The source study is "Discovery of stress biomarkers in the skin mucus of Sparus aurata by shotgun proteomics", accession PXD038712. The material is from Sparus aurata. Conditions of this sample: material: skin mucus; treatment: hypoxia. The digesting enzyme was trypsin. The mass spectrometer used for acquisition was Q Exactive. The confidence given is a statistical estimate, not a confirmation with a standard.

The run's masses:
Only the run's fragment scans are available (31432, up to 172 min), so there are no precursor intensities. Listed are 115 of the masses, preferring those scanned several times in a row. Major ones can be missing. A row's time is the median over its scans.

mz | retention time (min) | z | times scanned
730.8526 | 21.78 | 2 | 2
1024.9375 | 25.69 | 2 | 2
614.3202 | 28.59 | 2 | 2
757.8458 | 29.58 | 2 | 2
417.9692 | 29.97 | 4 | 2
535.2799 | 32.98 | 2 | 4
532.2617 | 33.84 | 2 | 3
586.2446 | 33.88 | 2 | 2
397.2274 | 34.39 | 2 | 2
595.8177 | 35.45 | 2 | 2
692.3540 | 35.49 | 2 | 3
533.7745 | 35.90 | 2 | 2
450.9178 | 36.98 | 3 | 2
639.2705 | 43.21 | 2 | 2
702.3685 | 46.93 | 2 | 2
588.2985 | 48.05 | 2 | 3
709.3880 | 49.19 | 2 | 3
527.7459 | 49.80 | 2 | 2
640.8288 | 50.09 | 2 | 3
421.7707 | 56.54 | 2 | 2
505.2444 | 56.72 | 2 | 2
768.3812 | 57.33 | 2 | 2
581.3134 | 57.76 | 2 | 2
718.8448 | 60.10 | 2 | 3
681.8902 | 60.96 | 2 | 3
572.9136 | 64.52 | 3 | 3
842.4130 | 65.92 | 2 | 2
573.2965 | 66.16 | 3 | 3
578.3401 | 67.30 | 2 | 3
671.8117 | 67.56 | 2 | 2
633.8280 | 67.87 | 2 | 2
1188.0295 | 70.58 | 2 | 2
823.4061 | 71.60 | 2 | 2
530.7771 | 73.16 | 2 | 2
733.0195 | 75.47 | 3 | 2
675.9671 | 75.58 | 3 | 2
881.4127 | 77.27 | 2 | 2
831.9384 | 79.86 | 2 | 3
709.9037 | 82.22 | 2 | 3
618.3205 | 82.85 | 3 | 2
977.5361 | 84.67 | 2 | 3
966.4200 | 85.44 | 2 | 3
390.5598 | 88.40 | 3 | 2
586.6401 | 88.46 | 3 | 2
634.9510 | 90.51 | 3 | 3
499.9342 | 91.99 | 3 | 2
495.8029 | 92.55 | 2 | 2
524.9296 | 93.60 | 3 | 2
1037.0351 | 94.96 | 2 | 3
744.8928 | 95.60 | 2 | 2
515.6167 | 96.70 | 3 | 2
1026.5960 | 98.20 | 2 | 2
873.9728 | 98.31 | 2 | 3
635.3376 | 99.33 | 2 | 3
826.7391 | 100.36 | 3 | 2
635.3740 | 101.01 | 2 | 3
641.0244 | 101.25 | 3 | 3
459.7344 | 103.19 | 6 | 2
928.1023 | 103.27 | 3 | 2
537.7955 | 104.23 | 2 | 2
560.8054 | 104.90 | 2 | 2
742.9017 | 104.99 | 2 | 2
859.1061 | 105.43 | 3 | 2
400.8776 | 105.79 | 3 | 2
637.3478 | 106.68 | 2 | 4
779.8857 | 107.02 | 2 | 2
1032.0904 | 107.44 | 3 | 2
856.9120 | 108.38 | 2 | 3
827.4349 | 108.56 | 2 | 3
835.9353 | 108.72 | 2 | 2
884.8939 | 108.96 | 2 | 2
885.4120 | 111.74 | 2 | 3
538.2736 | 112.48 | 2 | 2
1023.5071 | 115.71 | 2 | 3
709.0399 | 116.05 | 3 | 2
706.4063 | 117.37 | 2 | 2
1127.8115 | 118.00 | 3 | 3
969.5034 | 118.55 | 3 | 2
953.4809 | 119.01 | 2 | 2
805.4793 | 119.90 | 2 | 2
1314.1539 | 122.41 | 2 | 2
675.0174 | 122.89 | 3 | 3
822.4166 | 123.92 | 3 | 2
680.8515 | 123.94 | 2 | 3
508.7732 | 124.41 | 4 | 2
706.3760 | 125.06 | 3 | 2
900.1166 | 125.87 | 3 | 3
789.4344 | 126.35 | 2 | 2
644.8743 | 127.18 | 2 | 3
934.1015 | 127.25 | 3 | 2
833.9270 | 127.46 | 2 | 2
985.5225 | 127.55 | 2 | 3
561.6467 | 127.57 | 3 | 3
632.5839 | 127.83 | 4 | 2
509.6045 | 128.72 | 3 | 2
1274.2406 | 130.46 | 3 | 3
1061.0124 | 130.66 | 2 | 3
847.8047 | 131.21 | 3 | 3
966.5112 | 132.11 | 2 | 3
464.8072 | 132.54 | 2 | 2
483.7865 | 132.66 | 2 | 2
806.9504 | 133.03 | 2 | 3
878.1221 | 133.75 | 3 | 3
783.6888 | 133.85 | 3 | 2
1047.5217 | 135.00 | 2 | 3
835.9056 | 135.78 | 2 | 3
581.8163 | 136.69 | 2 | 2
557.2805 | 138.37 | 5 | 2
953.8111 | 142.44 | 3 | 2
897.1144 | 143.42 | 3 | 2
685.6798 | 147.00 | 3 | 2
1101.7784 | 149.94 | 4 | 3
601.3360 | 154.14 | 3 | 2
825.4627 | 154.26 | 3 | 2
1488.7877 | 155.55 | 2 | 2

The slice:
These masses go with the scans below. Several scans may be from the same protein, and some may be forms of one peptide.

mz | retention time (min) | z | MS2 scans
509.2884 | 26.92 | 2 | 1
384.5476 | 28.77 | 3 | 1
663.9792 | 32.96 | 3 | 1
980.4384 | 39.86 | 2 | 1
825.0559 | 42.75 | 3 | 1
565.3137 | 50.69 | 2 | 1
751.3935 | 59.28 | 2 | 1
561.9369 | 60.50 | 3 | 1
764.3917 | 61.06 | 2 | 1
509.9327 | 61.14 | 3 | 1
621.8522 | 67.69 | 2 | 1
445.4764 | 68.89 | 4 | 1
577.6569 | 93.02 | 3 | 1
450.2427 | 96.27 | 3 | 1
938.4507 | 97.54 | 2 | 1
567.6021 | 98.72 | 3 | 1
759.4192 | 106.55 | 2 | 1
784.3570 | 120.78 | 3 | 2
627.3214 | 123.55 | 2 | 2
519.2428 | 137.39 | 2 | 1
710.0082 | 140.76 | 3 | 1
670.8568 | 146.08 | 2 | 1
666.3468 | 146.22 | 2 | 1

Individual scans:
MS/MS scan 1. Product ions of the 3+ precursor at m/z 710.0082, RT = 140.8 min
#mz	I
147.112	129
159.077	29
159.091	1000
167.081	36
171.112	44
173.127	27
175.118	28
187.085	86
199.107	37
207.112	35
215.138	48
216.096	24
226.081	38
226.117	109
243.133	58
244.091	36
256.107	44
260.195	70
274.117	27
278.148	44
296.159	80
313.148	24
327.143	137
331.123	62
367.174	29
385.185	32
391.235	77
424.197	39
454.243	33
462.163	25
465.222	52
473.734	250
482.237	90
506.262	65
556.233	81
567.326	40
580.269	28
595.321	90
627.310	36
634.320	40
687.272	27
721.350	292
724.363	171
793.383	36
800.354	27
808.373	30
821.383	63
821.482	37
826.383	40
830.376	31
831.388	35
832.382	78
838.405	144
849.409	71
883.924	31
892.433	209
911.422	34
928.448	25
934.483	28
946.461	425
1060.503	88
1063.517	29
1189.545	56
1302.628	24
Interpreted peaks: 147.112 y1+ +K; 278.148 y2+ +M; 391.235 y3+ +I; 506.262 y4+ +D; 849.409 y7+ +R(+0.98)GE; 946.461 y8+ +P; 473.734 y8++; 1060.503 y9+ +N; 1189.545 y10+ +E; 1302.628 y11+ +L; 892.433 y15++; 159.077 b2+ +AS; 826.383 b7+; 832.382 y7-NH3+; 928.448 y8-H2O+; 465.222 y8-NH3++; 883.924 y15-NH3++; 327.143 b3-H2O+; 424.197 b4-H2O+; 808.373 b7-H2O+; 171.112 internal PT-CO; 199.107 internal PT; 215.138 internal LE-CO; 216.096 internal EN-CO; 226.081 internal EN-H2O; 243.133 internal LE; 244.091 internal EN; 256.107 internal SW-H2O; 274.117 internal SW; 296.159 internal PPT; 367.174 internal PTW-H2O; 385.185 internal PTW; 482.237 internal WPPT; 556.233 internal PR(+0.98)GED; 595.321 internal PPTWL; 627.310 internal PTWLE; 724.363 internal PPTWLE; 159.091 Imm-W
Top hit: ASWPPTWLENPR(+0.98)GEDIMK - 90%
Protein: Glutathione S-transferase rho (LOC115579343, A0A671U158)

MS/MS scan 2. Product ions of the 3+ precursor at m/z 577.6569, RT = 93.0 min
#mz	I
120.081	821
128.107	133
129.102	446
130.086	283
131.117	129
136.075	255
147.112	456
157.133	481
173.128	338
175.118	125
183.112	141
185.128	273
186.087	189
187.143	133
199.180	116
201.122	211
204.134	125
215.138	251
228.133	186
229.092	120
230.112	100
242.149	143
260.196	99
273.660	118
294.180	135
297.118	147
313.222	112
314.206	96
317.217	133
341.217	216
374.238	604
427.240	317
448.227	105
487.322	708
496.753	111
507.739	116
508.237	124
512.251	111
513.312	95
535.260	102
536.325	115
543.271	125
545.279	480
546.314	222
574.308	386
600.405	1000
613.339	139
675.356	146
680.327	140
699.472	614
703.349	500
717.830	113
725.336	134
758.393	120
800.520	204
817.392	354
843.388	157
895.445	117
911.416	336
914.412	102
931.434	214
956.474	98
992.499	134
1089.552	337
Interpreted peaks: 147.112 y1+ +K; 260.196 y2+ +L; 317.217 y3+ +G; 374.238 y4+ +G; 487.322 y5+ +L; 600.405 y6+ +I; 699.472 y7+ +V; 800.520 y8+ +T; 427.240 b4+; 574.308 b5+ +F; 703.349 b6+ +E; 817.392 b7+ +N; 931.434 b8+ +N; 129.102 y1-H2O+; 130.086 y1-NH3+; 914.412 b8-NH3+; 507.739 b9-H2O++; 546.314 a5+; 675.356 a6+; 173.128 internal TV-CO; 183.112 internal TV-H2O; 201.122 internal TV; 228.133 internal LGG; 229.092 internal NN; 314.206 internal TVI; 341.217 internal ILGG; 120.081 Imm-F; 508.237 b9-H2O++ isotope
Top hit: GRVNFENNTVILGGLK - 99%
Protein: glutamine--fructose-6-phosphate transaminase (isomerizing) (GFPT1, A0A671UJ77)

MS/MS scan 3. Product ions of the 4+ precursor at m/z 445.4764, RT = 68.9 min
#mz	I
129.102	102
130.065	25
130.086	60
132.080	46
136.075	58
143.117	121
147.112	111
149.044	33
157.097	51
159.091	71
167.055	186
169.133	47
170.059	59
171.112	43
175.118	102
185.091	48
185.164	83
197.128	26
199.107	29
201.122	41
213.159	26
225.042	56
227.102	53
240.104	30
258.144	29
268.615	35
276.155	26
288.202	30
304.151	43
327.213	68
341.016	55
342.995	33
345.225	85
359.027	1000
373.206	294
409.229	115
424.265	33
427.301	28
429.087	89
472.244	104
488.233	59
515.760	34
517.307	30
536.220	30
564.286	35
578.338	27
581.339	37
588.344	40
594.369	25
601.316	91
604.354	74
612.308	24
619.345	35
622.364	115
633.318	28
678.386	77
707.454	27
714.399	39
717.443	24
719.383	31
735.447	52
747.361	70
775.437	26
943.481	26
Interpreted peaks: 175.118 y1+ +R; 409.229 y3+ +PH; 633.318 y5+ +SH; 747.361 y6+ +N; 943.481 y8+ +PV; 472.244 y8++; 515.760 y9++ +S; 564.286 y10++ +P; 159.091 Imm-W
Top hit: WATHGVPSPVNSHPHR - 90%
Protein: glutamine--fructose-6-phosphate transaminase (isomerizing) (GFPT1, A0A671UJ77)

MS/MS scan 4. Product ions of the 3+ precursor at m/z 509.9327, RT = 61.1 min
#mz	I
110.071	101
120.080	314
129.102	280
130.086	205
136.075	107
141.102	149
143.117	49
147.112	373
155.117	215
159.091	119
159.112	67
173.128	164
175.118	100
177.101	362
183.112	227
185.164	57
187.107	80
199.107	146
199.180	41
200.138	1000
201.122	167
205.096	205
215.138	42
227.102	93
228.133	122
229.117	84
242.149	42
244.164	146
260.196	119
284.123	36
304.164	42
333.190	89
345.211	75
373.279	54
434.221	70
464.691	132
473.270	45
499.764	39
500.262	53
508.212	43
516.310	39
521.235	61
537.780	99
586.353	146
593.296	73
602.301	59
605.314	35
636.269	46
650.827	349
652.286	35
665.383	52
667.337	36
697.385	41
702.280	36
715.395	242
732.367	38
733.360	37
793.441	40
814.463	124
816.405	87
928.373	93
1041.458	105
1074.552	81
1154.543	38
Interpreted peaks: 147.112 y1+ +K; 260.196 y2+ +L; 373.279 y3+ +L; 665.383 y5+ +YE; 793.441 y6+ +Q; 1074.552 y9+ +GSH; 537.780 y9++; 602.301 y10++ +E; 650.827 y11++ +P; 434.221 y11+++; 228.133 b2+ +NI; 129.102 y1-H2O+; 130.086 y1-NH3+; 500.262 y8-H2O++; 593.296 y10-H2O++; 200.138 a2+; 284.123 internal PEG; 508.212 internal PEGSH; 636.269 internal PEGSHQ; 110.071 Imm-H; 136.075 Imm-Y
Top hit: NIPEGSHQYELLK - 99%
Protein: MOB kinase activator 1Bb (LOC115592627, A0A671VEH1)

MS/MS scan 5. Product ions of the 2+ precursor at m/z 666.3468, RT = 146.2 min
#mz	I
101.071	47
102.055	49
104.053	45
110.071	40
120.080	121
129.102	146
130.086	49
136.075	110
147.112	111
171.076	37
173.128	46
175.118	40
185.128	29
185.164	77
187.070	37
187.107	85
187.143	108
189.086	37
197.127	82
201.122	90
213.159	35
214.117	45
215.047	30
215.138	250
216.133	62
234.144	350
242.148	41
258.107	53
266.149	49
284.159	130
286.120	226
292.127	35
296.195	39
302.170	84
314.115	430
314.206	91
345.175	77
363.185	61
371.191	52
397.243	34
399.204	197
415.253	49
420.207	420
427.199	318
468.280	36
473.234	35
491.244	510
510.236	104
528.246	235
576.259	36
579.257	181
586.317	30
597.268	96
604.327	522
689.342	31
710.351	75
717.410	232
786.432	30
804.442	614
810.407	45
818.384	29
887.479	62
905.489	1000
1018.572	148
Interpreted peaks: 147.112 y1+ +K; 234.144 y2+ +S; 363.185 y3+ +E; 420.207 y4+ +G; 491.244 y5+ +A; 604.327 y6+ +L; 717.410 y7+ +I; 804.442 y8+ +S; 905.489 y9+ +T; 1018.572 y10+ +I; 215.047 b2+ +C(+39.99)A; 314.115 b3+ +V; 427.199 b4+ +I; 528.246 b5+ +T; 129.102 y1-H2O+; 130.086 y1-NH3+; 216.133 y2-H2O+; 345.175 y3-H2O+; 473.234 y5-H2O+; 586.317 y6-H2O+; 786.432 y8-H2O+; 887.479 y9-H2O+; 510.236 b5-H2O+; 597.268 b6-H2O+; 710.351 b7-H2O+; 286.120 a3+; 399.204 a4+; 171.076 internal TS-H2O; 173.128 internal SI-CO; 185.128 internal LA; 185.164 internal VI-CO; 187.070 internal GE; 187.143 internal IT-CO; 189.086 internal TS; 197.127 internal IT-H2O; 201.122 internal SI; 213.159 internal VI; 215.138 internal IT; 242.148 internal LAG; 258.107 internal AGE; 284.159 internal ITS-H2O; 296.195 internal VIT-H2O; 302.170 internal ITS; 314.206 internal VIT; 371.191 internal LAGE; 415.253 internal ITSI; 102.055 Imm-E
Top hit: C(+39.99)AVITSILAGESK - 75% or another sequence or form - 25%
Protein: Fucolectin tachylectin-4 pentraxin-1 domain-containing protein (A0A671TM06), if the peptide is right

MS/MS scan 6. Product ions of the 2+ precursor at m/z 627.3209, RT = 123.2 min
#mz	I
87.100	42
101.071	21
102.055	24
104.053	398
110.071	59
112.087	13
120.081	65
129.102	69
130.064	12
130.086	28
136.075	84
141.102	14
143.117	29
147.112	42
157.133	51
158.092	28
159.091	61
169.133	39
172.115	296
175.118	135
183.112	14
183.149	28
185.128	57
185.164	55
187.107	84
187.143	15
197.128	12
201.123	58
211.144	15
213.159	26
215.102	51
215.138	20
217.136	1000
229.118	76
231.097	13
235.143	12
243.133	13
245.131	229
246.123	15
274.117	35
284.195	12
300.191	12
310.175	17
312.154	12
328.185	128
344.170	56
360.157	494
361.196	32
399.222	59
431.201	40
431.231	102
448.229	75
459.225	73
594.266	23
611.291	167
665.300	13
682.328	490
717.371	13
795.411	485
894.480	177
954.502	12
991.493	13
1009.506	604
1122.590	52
Interpreted peaks: 175.118 y1+ +R; 361.196 y2+ +W; 448.229 y3+ +S; 611.291 y4+ +Y; 682.328 y5+ +A; 795.411 y6+ +I; 894.480 y7+ +V; 1009.506 y8+ +D; 1122.590 y9+ +I; 245.131 b2+ +MI; 360.157 b3+ +D; 459.225 b4+ +V; 158.092 y1-NH3+; 344.170 y2-NH3+; 431.201 y3-NH3+; 594.266 y4-NH3+; 665.300 y5-NH3+; 991.493 y8-H2O+; 217.136 a2+; 431.231 a4+; 157.133 internal IA-CO; 185.128 internal IA; 185.164 internal VI-CO; 187.107 internal DV-CO; 201.123 internal ID-CO; 213.159 internal VI; 215.102 internal DV; 229.118 internal ID; 246.123 internal SW-CO; 274.117 internal SW; 284.195 internal VIA; 328.185 internal IDV; 399.222 internal DVIA; 104.053 Imm-M; 112.087 Imm-R-NH3; 136.075 Imm-Y; 159.091 Imm-W
Top hit: MIDVIAYSWR - 99%
Protein: Glutathione S-transferase rho (LOC115579343, A0A671U158)

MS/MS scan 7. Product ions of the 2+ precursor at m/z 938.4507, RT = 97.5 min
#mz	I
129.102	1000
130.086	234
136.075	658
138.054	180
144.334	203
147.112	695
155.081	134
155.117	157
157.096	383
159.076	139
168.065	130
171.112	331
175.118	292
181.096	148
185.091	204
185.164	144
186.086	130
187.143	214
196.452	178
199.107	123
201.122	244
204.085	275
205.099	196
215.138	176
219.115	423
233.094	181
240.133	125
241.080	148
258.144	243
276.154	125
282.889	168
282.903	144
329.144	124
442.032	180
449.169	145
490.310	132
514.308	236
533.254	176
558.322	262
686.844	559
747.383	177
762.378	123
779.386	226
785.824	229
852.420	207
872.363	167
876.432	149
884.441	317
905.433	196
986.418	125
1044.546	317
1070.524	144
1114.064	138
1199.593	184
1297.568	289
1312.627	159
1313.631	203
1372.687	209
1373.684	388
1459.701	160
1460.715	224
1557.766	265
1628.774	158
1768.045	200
Interpreted peaks: 147.112 y1+ +K; 276.154 y2+ +E; 533.254 y5+ +EGA; 747.383 y7+ +TL; 884.441 y8+ +H; 1070.524 y9+ +W; 1312.627 y12+ +NGA; 449.169 b4+; 129.102 y1-H2O+; 130.086 y1-NH3+; 258.144 y2-H2O+; 219.115 a2+; 905.433 prec-CH4SO++; 1313.631 y12+ isotope
Top hit: M(+15.99)VSDINGAWHTLEGAEK at M+2 - 99%
Protein: Actinin alpha 4 (ACTN4, A0A671WKF9)

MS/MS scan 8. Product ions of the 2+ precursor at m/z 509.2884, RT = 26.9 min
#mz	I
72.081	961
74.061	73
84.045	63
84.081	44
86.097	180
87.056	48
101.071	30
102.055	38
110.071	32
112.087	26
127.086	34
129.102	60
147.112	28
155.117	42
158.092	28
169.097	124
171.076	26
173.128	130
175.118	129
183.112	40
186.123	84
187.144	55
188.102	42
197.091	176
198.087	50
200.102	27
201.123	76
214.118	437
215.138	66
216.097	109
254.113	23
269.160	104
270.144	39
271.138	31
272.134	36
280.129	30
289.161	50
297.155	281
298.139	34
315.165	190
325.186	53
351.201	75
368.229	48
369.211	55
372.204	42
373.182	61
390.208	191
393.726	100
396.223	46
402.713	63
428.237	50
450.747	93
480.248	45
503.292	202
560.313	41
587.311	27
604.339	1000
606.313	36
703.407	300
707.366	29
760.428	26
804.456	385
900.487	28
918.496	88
Interpreted peaks: 175.118 y1+ +R; 289.161 y2+ +N; 390.208 y3+ +T; 503.292 y4+ +I; 604.339 y5+ +T; 703.407 y6+ +V; 804.456 y7+ +T; 918.496 y8+ +N; 214.118 b2+ +VN; 315.165 b3+ +T; 158.092 y1-NH3+; 272.134 y2-NH3+; 373.182 y3-NH3+; 587.311 y5-NH3+; 393.726 y7-H2O++; 900.487 y8-H2O+; 450.747 y8-H2O++; 197.091 b2-NH3+; 297.155 b3-H2O+; 298.139 b3-NH3+; 396.223 b4-H2O+; 186.123 a2+; 173.128 internal TV-CO; 183.112 internal TV-H2O; 187.144 internal TI-CO; 188.102 internal NT-CO; 198.087 internal NT-H2O; 201.123 internal TV; 215.138 internal TI; 216.097 internal NT; 72.081 Imm-V; 74.061 Imm-T; 86.097 Imm-L/I; 87.056 Imm-N; 112.087 Imm-R-NH3
Top hit: VNTVTITNR - 99%
Protein: Fucolectin tachylectin-4 pentraxin-1 domain-containing protein (A0A671TM06)

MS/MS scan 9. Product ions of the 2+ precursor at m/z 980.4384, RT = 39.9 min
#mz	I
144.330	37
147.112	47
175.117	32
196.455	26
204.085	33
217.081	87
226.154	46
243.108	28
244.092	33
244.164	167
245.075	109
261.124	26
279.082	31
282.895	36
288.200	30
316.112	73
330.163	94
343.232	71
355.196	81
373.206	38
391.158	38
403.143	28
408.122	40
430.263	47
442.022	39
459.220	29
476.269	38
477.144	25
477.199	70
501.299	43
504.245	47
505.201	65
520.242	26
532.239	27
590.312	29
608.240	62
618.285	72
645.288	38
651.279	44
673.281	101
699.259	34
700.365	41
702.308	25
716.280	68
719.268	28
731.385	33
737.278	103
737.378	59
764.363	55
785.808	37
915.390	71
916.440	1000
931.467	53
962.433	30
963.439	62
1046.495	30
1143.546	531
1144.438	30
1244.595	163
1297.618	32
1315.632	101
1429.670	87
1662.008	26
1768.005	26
Interpreted peaks: 147.112 y1+ +K; 343.232 y3+ +PV; 430.263 y4+ +S; 501.299 y5+ +A; 731.385 y7+ +TE; 931.467 y9+ +AE; 1046.495 y10+ +D; 1143.546 y11+ +P; 1244.595 y12+ +T; 1315.632 y13+ +A; 1429.670 y14+ +N; 245.075 b2+ +DE; 316.112 b3+ +A; 403.143 b4+ +S; 716.280 b7+ +QNA; 1297.618 y13-H2O+; 699.259 b7-NH3+; 217.081 a2+; 355.196 internal ASPV
Top hit: DEASQNATPDAETEASPVK - 90% or DEASQNATPDAETEASVPK - 10%
Protein: PDS5 cohesin associated factor A (PDS5A, A0A671TFZ7)

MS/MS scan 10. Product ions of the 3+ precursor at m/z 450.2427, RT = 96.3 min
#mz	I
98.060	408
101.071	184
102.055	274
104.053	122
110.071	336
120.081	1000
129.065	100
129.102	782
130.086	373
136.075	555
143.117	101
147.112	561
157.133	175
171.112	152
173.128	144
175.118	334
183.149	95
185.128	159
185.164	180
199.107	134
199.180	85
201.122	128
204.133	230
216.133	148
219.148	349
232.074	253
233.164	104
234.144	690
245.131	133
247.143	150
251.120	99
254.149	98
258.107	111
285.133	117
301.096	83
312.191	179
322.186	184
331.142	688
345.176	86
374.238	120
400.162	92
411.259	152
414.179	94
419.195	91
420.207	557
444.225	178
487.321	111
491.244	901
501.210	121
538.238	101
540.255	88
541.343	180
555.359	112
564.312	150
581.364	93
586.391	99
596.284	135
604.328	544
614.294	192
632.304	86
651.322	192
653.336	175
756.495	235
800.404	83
Interpreted peaks: 147.112 y1+ +K; 234.144 y2+ +S; 420.207 y4+ +GE; 491.244 y5+ +A; 604.328 y6+ +L; 232.074 b2+ +C(+57.02)A; 331.142 b3+ +V; 444.225 b4+ +I; 632.304 b6+ +TS; 129.102 y1-H2O+; 130.086 y1-NH3+; 216.133 y2-H2O+; 345.176 y3-H2O+; 614.294 b6-H2O+; 258.107 internal AGE; 102.055 Imm-E
Top hit: C(+57.02)AVITSILAGESK - 99%
Protein: Fucolectin tachylectin-4 pentraxin-1 domain-containing protein (A0A671TM06)

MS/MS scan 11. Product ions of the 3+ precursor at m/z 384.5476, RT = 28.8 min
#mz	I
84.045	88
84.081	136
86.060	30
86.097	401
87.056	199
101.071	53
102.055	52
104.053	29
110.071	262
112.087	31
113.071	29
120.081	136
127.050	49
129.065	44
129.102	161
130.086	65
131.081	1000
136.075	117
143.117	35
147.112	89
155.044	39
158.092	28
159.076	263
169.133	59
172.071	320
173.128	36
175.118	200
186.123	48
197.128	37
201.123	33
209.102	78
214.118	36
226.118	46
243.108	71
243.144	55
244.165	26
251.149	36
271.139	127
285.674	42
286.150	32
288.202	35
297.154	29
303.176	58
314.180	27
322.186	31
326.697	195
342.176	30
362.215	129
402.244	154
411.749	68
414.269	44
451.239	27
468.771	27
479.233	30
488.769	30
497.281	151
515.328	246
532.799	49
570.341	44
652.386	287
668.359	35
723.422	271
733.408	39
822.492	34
Interpreted peaks: 175.118 y1+ +R; 303.176 y2+ +Q; 402.244 y3+ +V; 515.328 y4+ +L; 652.386 y5+ +H; 326.697 y5++; 723.422 y6+ +A; 362.215 y6++; 822.492 y7+ +V; 411.749 y7++; 468.771 y8++ +N; 497.281 y9++ +G; 532.799 y10++ +A; 159.076 b2+ +SA; 158.092 y1-NH3+; 286.150 y2-NH3+; 488.769 y9-NH3++; 131.081 a2+; 129.065 internal AG; 172.071 internal GN; 186.123 internal NV-CO; 209.102 internal AH; 214.118 internal NV; 243.108 internal AGN; 251.149 internal HL; 271.139 internal GNV; 322.186 internal AHL; 342.176 internal AGNV; 84.045 Imm-Q-NH3; 86.097 Imm-L/I; 87.056 Imm-N; 101.071 Imm-Q; 110.071 Imm-H; 112.087 Imm-R-NH3
Top hit: SAGNVAHLVQR - 99%
Protein: Osteoclast-stimulating factor 1 (CD2AP, A0A671TZT2)

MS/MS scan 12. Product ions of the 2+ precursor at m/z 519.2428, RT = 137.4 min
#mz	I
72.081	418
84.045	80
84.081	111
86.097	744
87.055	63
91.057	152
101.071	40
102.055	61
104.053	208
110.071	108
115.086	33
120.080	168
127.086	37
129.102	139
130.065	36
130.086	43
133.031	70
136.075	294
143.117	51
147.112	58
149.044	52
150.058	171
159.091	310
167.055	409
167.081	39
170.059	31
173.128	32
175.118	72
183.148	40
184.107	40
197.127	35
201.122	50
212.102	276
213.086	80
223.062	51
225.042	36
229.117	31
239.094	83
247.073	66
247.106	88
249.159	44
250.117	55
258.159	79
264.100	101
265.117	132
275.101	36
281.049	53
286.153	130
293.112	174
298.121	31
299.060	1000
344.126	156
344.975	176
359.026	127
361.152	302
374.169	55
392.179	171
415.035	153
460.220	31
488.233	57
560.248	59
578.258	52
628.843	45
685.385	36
Interpreted peaks: 150.058 y1+ +M; 264.100 y2+ +N; 361.152 y3+ +P; 460.220 y4+ +V; 293.112 b2+ +EY; 392.179 b3+ +V; 578.258 b4+ +W; 247.073 y2-NH3+; 344.126 y3-NH3+; 275.101 b2-H2O+; 374.169 b3-H2O+; 560.248 b4-H2O+; 102.055 a1+; 265.117 a2+; 72.081 Imm-V; 84.045 Imm-E-H2O; 87.055 Imm-N; 104.053 Imm-M; 136.075 Imm-Y; 159.091 Imm-W
Top hit: EYVWVPNM - 99%
Protein: Beta-2-microglobulin (LOC115595308, A0A671TNM3)

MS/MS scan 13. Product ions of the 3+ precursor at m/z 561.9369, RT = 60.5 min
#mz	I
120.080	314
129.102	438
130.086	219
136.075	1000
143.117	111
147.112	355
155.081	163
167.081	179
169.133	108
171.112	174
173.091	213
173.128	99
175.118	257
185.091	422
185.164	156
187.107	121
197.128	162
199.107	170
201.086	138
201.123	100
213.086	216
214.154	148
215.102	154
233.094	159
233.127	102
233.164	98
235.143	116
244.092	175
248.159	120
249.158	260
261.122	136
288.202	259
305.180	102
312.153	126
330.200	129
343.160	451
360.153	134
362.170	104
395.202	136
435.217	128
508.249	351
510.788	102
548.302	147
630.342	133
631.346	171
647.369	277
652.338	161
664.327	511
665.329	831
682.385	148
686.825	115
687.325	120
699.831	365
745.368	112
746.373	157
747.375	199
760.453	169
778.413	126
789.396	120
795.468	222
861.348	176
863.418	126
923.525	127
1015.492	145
Interpreted peaks: 175.118 y1+ +R; 652.338 y5+; 789.396 y6+ +H; 395.202 y6++; 1015.492 y8+ +PE; 508.249 y8++; 686.825 y11++ +LED; 213.086 b2+ +DP; 312.153 b3+ +V; 185.091 a2+; 136.075 Imm-Y; 687.325 y11++ isotope
Top hit: DPVLEDPEHNVYTR - 90%
Protein: 5'-AMP-activated protein kinase subunit gamma-1 (PRKAG1, A0A671TH56)

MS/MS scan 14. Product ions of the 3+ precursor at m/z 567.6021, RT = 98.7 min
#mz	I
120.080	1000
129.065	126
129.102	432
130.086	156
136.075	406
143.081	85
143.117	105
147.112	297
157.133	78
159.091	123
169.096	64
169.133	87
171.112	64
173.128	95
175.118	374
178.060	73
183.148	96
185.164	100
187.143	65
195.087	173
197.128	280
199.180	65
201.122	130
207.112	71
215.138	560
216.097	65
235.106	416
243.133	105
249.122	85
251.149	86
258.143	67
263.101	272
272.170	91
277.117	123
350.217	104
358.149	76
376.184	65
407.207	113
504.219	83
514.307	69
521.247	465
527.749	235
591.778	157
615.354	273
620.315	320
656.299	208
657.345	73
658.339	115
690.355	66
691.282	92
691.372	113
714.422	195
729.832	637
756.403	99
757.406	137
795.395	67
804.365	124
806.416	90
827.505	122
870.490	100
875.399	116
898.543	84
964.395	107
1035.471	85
Interpreted peaks: 175.118 y1+ +R; 407.207 y3+ +TM; 521.247 y4+ +N; 620.315 y5+ +V; 806.416 y7+ +SV; 527.749 y9++ +PE(+21.98); 591.778 y10++ +Q; 656.299 y11++ +E; 729.832 y12++ +F; 243.133 b2+ +EI; 504.219 y4-NH3+; 964.395 b8-H2O+; 215.138 a2+; 216.097 internal NT; 249.122 internal FE-CO; 277.117 internal FE; 120.080 Imm-F
Top hit: EIFEQPESVVNTMR + a sodium ion in place of a proton (+21.982 Da) (site open) - 90%
Protein: glutamine--fructose-6-phosphate transaminase (isomerizing) (GFPT1, A0A671UJ77)

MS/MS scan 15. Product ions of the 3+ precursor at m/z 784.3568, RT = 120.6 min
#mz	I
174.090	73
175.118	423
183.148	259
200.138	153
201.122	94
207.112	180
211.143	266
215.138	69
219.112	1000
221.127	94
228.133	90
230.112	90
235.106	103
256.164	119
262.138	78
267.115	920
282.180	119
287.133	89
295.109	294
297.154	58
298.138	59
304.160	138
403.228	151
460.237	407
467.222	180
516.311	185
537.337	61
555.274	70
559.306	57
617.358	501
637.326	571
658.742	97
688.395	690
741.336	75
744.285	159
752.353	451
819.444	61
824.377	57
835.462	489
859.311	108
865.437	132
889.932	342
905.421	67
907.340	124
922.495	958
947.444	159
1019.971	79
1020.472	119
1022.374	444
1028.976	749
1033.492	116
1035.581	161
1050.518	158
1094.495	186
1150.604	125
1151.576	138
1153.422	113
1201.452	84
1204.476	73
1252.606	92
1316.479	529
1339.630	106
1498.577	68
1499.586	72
Interpreted peaks: 175.118 y1+ +R; 304.160 y2+ +E; 403.228 y3+ +V; 516.311 y4+ +L; 617.358 y5+ +T; 688.395 y6+ +A; 835.462 y7+ +F; 922.495 y8+ +S; 1035.581 y9+ +I; 1150.604 y10+ +D; 889.932 y15++; 947.444 y16++ +D; 1028.976 y17++ +Y; 1094.495 y18++ +M; 295.109 b2+ +YM; 1201.452 b9+; 1316.479 b10+ +D; 658.742 b10++; 287.133 y2-NH3+; 1019.971 y17-H2O++; 1020.472 y17-NH3++; 1498.577 b12-H2O+; 267.115 a2+; 201.122 internal IS; 207.112 internal SF-CO; 215.138 internal TL; 219.112 internal FA; 235.106 internal SF; 1499.586 b12-H2O+ isotope
Top hit: YMYDNRENDDISFATLVER - 99%
Protein: glutamine--fructose-6-phosphate transaminase (isomerizing) (GFPT1, A0A671UJ77)

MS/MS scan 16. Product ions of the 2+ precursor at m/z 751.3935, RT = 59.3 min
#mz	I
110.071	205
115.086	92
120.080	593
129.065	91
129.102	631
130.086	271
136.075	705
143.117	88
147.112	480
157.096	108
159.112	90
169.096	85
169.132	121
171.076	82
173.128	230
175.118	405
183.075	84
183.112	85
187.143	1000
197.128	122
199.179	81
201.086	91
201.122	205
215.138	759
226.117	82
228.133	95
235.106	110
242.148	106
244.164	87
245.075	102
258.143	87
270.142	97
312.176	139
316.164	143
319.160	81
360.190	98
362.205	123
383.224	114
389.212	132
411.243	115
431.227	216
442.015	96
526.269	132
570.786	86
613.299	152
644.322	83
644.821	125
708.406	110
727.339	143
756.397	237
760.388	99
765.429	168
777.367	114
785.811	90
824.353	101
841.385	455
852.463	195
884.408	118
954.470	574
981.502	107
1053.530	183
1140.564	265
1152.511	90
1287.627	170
Interpreted peaks: 147.112 y1+ +K; 389.212 y3+ +NQ; 526.269 y4+ +H; 613.299 y5+ +S; 727.339 y6+ +N; 841.385 y7+ +N; 954.470 y8+ +I; 1053.530 y9+ +V; 1140.564 y10+ +S; 570.786 y10++; 1287.627 y11+ +F; 644.322 y11++; 215.138 b2+ +TL; 362.205 b3+ +F; 129.102 y1-H2O+; 130.086 y1-NH3+; 258.143 y2-NH3+; 824.353 y7-NH3+; 197.128 b2-H2O+; 431.227 b4-H2O+; 187.143 a2+; 228.133 internal IN; 235.106 internal FS; 110.071 Imm-H; 120.080 Imm-F; 644.821 y11++ isotope
Top hit: TLFSVINNSHNQK - 99%
Protein: PDS5 cohesin associated factor A (PDS5A, A0A671TFZ7)

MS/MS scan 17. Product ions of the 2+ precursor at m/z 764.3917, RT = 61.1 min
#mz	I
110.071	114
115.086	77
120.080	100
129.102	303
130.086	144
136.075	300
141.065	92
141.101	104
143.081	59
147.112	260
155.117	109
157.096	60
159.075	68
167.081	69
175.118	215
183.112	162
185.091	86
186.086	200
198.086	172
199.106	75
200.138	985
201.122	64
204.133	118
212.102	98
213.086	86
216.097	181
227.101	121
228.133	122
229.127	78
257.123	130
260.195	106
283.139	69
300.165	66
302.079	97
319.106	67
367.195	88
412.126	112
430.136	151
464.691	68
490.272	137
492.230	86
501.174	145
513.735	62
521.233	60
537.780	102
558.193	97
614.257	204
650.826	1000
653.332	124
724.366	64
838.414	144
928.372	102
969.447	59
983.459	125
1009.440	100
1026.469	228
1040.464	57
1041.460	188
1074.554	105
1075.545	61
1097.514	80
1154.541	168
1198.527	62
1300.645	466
Same neutral mass as scan 4, in a different charge state and at about the same time. Shared peaks include that scan's b2+, y1+, y2+, y9+, y9++ and y11++.
Interpreted peaks: 147.112 y1+ +K; 260.195 y2+ +L; 1074.554 y9+; 537.780 y9++; 1300.645 y11+ +PE; 650.826 y11++; 228.133 b2+ +NI; 513.735 b9++; 129.102 y1-H2O+; 130.086 y1-NH3+; 1009.440 b9-NH3+; 200.138 a2+; 199.106 internal PE-CO; 227.101 internal PE; 110.071 Imm-H; 136.075 Imm-Y
Top hit: NIPEGSHQYELLK - 90%
Protein: MOB kinase activator 1Bb (LOC115592627, A0A671VEH1)

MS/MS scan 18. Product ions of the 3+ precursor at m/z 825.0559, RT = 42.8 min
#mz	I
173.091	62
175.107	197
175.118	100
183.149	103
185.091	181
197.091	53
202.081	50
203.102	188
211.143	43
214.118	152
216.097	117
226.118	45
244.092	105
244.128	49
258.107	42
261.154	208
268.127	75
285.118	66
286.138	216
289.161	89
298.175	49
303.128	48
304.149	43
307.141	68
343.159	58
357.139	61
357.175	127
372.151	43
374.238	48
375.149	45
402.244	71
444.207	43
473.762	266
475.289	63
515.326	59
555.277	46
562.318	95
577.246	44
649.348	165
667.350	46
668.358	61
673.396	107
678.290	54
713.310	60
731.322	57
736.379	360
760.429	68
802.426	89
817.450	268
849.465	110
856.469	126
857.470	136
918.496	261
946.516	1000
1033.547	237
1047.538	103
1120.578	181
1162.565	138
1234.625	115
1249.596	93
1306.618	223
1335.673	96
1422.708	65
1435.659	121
Interpreted peaks: 261.154 y2+ +NK; 374.238 y3+ +I; 475.289 y4+ +T; 562.318 y5+ +S; 649.348 y6+ +S; 736.379 y7+ +S; 849.465 y8+ +L; 946.516 y9+ +P; 473.762 y9++; 1033.547 y10+ +S; 1120.578 y11+ +S; 1234.625 y12+ +N; 1335.673 y13+ +T; 1422.708 y14+ +S; 203.102 b2+ +TT; 304.149 b3+ +T; 577.246 b6+ +ASD; 678.290 b7+ +T; 244.128 y2-NH3+; 185.091 b2-H2O+; 286.138 b3-H2O+; 357.175 b4-H2O+; 444.207 b5-H2O+; 731.322 b8-H2O+; 175.107 a2+; 173.091 internal TA; 183.149 internal PL-CO; 202.081 internal SN; 211.143 internal PL; 216.097 internal NT; 285.118 internal SNT-H2O; 298.175 internal SPL; 303.128 internal SNT; 375.149 internal TASD
Top hit: TTTASDTASNTSTNSSPLSSSTINK - 99%
Protein: PDS5 cohesin associated factor A (PDS5A, A0A671TFZ7)

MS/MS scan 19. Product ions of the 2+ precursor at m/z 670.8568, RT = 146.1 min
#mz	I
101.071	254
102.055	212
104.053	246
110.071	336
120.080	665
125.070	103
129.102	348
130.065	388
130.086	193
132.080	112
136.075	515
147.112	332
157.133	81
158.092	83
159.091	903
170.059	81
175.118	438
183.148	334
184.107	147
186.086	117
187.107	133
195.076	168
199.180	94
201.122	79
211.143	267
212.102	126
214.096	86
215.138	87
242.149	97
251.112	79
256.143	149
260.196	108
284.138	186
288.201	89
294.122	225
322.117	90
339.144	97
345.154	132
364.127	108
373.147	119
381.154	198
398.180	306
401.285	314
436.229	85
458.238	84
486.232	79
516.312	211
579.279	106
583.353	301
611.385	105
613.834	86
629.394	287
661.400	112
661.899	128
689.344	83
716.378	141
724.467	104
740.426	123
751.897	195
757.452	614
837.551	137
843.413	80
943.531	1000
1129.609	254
Interpreted peaks: 175.118 y1+ +R; 288.201 y2+ +L; 401.285 y3+ +L; 516.312 y4+ +D; 629.394 y5+ +L; 757.452 y6+ +Q; 943.531 y7+ +W; 1129.609 y8+ +W; 613.834 y9++ +P; 212.102 b2+ +NP; 398.180 b3+ +W; 158.092 y1-NH3+; 611.385 y5-H2O+; 740.426 y6-NH3+; 195.076 b2-NH3+; 381.154 b3-NH3+; 184.107 a2+; 242.149 internal QL; 256.143 internal PW-CO; 284.138 internal PW; 101.071 Imm-Q; 159.091 Imm-W
Top hit: NPWWQLDLLR - 99%
Protein: Fucolectin tachylectin-4 pentraxin-1 domain-containing protein (A0A671TM06)

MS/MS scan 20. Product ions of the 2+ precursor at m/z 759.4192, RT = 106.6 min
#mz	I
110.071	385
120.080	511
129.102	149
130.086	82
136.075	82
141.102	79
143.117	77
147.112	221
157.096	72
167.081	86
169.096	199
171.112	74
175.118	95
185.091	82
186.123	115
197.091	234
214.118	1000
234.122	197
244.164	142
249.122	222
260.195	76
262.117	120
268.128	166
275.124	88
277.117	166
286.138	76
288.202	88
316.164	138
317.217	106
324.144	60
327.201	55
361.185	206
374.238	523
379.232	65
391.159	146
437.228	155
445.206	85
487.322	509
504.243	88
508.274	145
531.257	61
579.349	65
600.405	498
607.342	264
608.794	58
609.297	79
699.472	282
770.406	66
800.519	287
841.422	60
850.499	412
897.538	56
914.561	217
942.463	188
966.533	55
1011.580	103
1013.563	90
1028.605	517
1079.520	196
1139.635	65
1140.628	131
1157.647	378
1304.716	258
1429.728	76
Against scan 2, the neutral mass is about 213.13 Da lighter. Recurring here: that scan's y1+, y2+, y3+, y4+, y5+, y6+, y7+ and y8+. Moved by the same mass: that scan's b4+ to 214.118 (b2+ here), b5+ to 361.185 (b3+ here).
Interpreted peaks: 147.112 y1+ +K; 260.195 y2+ +L; 317.217 y3+ +G; 374.238 y4+ +G; 487.322 y5+ +L; 600.405 y6+ +I; 699.472 y7+ +V; 800.519 y8+ +T; 914.561 y9+ +N; 1028.605 y10+ +N; 1157.647 y11+ +E; 1304.716 y12+ +F; 214.118 b2+ +VN; 361.185 b3+ +F; 129.102 y1-H2O+; 130.086 y1-NH3+; 897.538 y9-NH3+; 1011.580 y10-NH3+; 1139.635 y11-H2O+; 1140.628 y11-NH3+; 197.091 b2-NH3+; 186.123 a2+; 143.117 internal LG-CO; 171.112 internal LG; 234.122 internal NF-CO; 249.122 internal FE-CO; 262.117 internal NF; 277.117 internal FE; 391.159 internal NFE; 120.080 Imm-F
Top hit: VNFENNTVILGGLK - 99%
Protein: glutamine--fructose-6-phosphate transaminase (isomerizing) (GFPT1, A0A671UJ77)

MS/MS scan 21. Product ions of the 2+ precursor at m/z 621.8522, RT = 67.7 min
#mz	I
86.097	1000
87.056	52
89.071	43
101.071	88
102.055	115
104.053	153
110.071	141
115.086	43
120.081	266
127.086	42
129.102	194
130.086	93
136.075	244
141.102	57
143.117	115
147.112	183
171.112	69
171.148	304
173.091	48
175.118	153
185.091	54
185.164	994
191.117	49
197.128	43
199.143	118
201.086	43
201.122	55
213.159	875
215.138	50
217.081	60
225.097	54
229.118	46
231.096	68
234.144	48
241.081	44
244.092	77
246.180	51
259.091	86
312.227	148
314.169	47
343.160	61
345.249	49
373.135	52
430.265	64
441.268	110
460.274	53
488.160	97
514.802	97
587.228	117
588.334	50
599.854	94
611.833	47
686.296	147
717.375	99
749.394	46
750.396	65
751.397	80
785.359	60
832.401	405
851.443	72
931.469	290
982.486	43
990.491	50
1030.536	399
Interpreted peaks: 147.112 y1+ +K; 246.180 y2+ +V; 345.249 y3+ +V; 460.274 y4+ +D; 588.334 y5+ +Q; 717.375 y6+ +E; 832.401 y7+ +D; 931.469 y8+ +V; 1030.536 y9+ +V; 213.159 b2+ +LV; 312.227 b3+ +V; 129.102 y1-H2O+; 130.086 y1-NH3+; 185.164 a2+; 171.148 internal VV-CO; 199.143 internal VV; 244.092 internal QD; 314.169 internal VVD; 343.160 internal QDV; 373.135 internal DEQ; 488.160 internal DEQD; 86.097 Imm-L/I; 101.071 Imm-Q; 102.055 Imm-E
Top hit: LVVVDEQDVVK - 99%
Protein: 5'-AMP-activated protein kinase subunit gamma-1 (PRKAG1, A0A671TH56)

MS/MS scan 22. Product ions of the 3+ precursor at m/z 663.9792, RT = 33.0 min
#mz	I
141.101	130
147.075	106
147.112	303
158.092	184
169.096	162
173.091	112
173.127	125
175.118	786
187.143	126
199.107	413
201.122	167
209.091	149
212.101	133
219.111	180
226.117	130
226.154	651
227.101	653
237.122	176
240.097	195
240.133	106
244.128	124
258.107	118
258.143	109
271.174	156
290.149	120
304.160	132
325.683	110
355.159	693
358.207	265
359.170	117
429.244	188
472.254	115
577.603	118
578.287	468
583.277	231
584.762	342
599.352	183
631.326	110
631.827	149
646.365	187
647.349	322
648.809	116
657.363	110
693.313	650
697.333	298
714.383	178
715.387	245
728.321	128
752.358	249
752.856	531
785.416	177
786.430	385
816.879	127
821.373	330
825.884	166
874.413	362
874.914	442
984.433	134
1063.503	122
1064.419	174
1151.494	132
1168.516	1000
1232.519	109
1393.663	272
Interpreted peaks: 175.118 y1+ +R; 578.287 y5+; 693.313 y6+ +D; 821.373 y7+ +Q; 984.433 y8+ +Y; 1168.516 y10+ +PS; 584.762 y10++; 648.809 y11++ +K; 1393.663 y12+ +P; 697.333 y12++; 825.884 y14++ +EQ; 874.413 y15++ +P; 583.277 y15+++; 158.092 y1-NH3+; 1151.494 y10-NH3+; 752.358 y13-H2O++; 752.856 y13-NH3++; 816.879 y14-H2O++; 355.159 internal PEQ; 874.914 y15++ isotope
Top hit: (+42.01)-AEPEQPKPSYQDSNTTR - 99%
Protein: Deoxycytidylate deaminase (DCTD, A0A671VX20)

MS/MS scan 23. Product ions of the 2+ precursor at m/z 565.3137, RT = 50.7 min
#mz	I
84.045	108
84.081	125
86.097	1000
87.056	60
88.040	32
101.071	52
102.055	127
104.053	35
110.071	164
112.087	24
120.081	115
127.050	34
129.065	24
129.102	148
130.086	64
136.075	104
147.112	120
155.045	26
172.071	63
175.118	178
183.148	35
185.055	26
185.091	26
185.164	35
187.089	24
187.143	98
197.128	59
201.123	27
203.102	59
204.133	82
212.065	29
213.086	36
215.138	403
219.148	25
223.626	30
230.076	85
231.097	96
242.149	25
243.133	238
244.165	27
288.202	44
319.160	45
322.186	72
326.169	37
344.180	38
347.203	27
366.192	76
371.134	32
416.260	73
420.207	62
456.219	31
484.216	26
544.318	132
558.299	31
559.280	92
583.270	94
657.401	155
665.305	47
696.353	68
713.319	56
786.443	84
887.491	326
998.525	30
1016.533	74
Interpreted peaks: 175.118 y1+ +R; 288.202 y2+ +I; 416.260 y3+ +Q; 544.318 y4+ +Q; 657.401 y5+ +L; 786.443 y6+ +E; 887.491 y7+ +T; 1016.533 y8+ +E; 243.133 b2+ +IE; 344.180 b3+ +T; 998.525 y8-H2O+; 326.169 b3-H2O+; 696.353 b6-H2O+; 215.138 a2+; 203.102 internal ET-CO; 213.086 internal ET-H2O; 231.097 internal ET; 242.149 internal LQ; 84.045 Imm-E-H2O; 86.097 Imm-L/I; 101.071 Imm-Q; 102.055 Imm-E; 112.087 Imm-R-NH3
Top hit: IETELQQIR - 99%
Protein: PDS5 cohesin associated factor A (PDS5A, A0A671TFZ7)

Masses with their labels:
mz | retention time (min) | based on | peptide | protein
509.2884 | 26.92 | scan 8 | VNTVTITNR | Fucolectin tachylectin-4 pentraxin-1 domain-containing protein (A0A671TM06)
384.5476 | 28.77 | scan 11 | SAGNVAHLVQR | CD2AP
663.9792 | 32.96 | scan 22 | (+42.01)-AEPEQPKPSYQDSNTTR | DCTD
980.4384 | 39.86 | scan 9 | DEASQNATPDAETEASPVK | PDS5A
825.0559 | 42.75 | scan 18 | TTTASDTASNTSTNSSPLSSSTINK | PDS5A
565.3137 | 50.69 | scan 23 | IETELQQIR | PDS5A
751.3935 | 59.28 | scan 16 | TLFSVINNSHNQK | PDS5A
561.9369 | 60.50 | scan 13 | DPVLEDPEHNVYTR | PRKAG1
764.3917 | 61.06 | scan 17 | NIPEGSHQYELLK | MOB kinase activator 1Bb (A0A671VEH1)
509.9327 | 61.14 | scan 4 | NIPEGSHQYELLK | MOB kinase activator 1Bb (A0A671VEH1)
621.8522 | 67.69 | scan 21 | LVVVDEQDVVK | PRKAG1
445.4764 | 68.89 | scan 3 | WATHGVPSPVNSHPHR | GFPT1
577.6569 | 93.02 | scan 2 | GRVNFENNTVILGGLK | GFPT1
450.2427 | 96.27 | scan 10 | C(+57.02)AVITSILAGESK | Fucolectin tachylectin-4 pentraxin-1 domain-containing protein (A0A671TM06)
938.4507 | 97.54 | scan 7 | M(+15.99)VSDINGAWHTLEGAEK at M+2 | ACTN4
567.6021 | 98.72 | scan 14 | EIFEQPESVVNTMR plus a sodium ion in place of a proton (+21.982 Da), site not determined | GFPT1
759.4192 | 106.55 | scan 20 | VNFENNTVILGGLK | GFPT1
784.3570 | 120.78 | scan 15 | YMYDNRENDDISFATLVER | GFPT1
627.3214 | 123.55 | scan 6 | MIDVIAYSWR | Glutathione S-transferase rho (A0A671U158)
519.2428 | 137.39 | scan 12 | EYVWVPNM | Beta-2-microglobulin (A0A671TNM3)
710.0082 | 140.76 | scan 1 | ASWPPTWLENPR(+0.98)GEDIMK | Glutathione S-transferase rho (A0A671U158)
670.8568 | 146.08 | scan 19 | NPWWQLDLLR | Fucolectin tachylectin-4 pentraxin-1 domain-containing protein (A0A671TM06)
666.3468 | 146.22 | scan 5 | C(+39.99)AVITSILAGESK (uncertain) | Fucolectin tachylectin-4 pentraxin-1 domain-containing protein (A0A671TM06), if the peptide is right

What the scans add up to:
- Scans 1 and 6: 2 peptides of Glutathione S-transferase rho (LOC115579343, A0A671U158). These scans cover residues 184-193 and 277-294 of its 296 residues.
- Scans 2, 3, 14, 15 and 20: 5 peptides of glutamine--fructose-6-phosphate transaminase (isomerizing) (GFPT1, A0A671UJ77). These scans cover residues 96-111, 158-176 and 329-358 of its 682 residues.
- Scans 8, 10 and 19: 3 peptides of Fucolectin tachylectin-4 pentraxin-1 domain-containing protein (A0A671TM06). These scans cover residues 67-76, 229-237 and 266-278 of its 323 residues. Scan 5 may belong here too.
- Scans 9, 16, 18 and 23: 4 peptides of PDS5 cohesin associated factor A (PDS5A, A0A671TFZ7). These scans cover residues 162-174, 701-709, 1151-1175 and 1207-1225 of its 1367 residues.
- Scans 13 and 21: 2 peptides of 5'-AMP-activated protein kinase subunit gamma-1 (PRKAG1, A0A671TH56). These scans cover residues 16-29 and 298-308 of its 330 residues.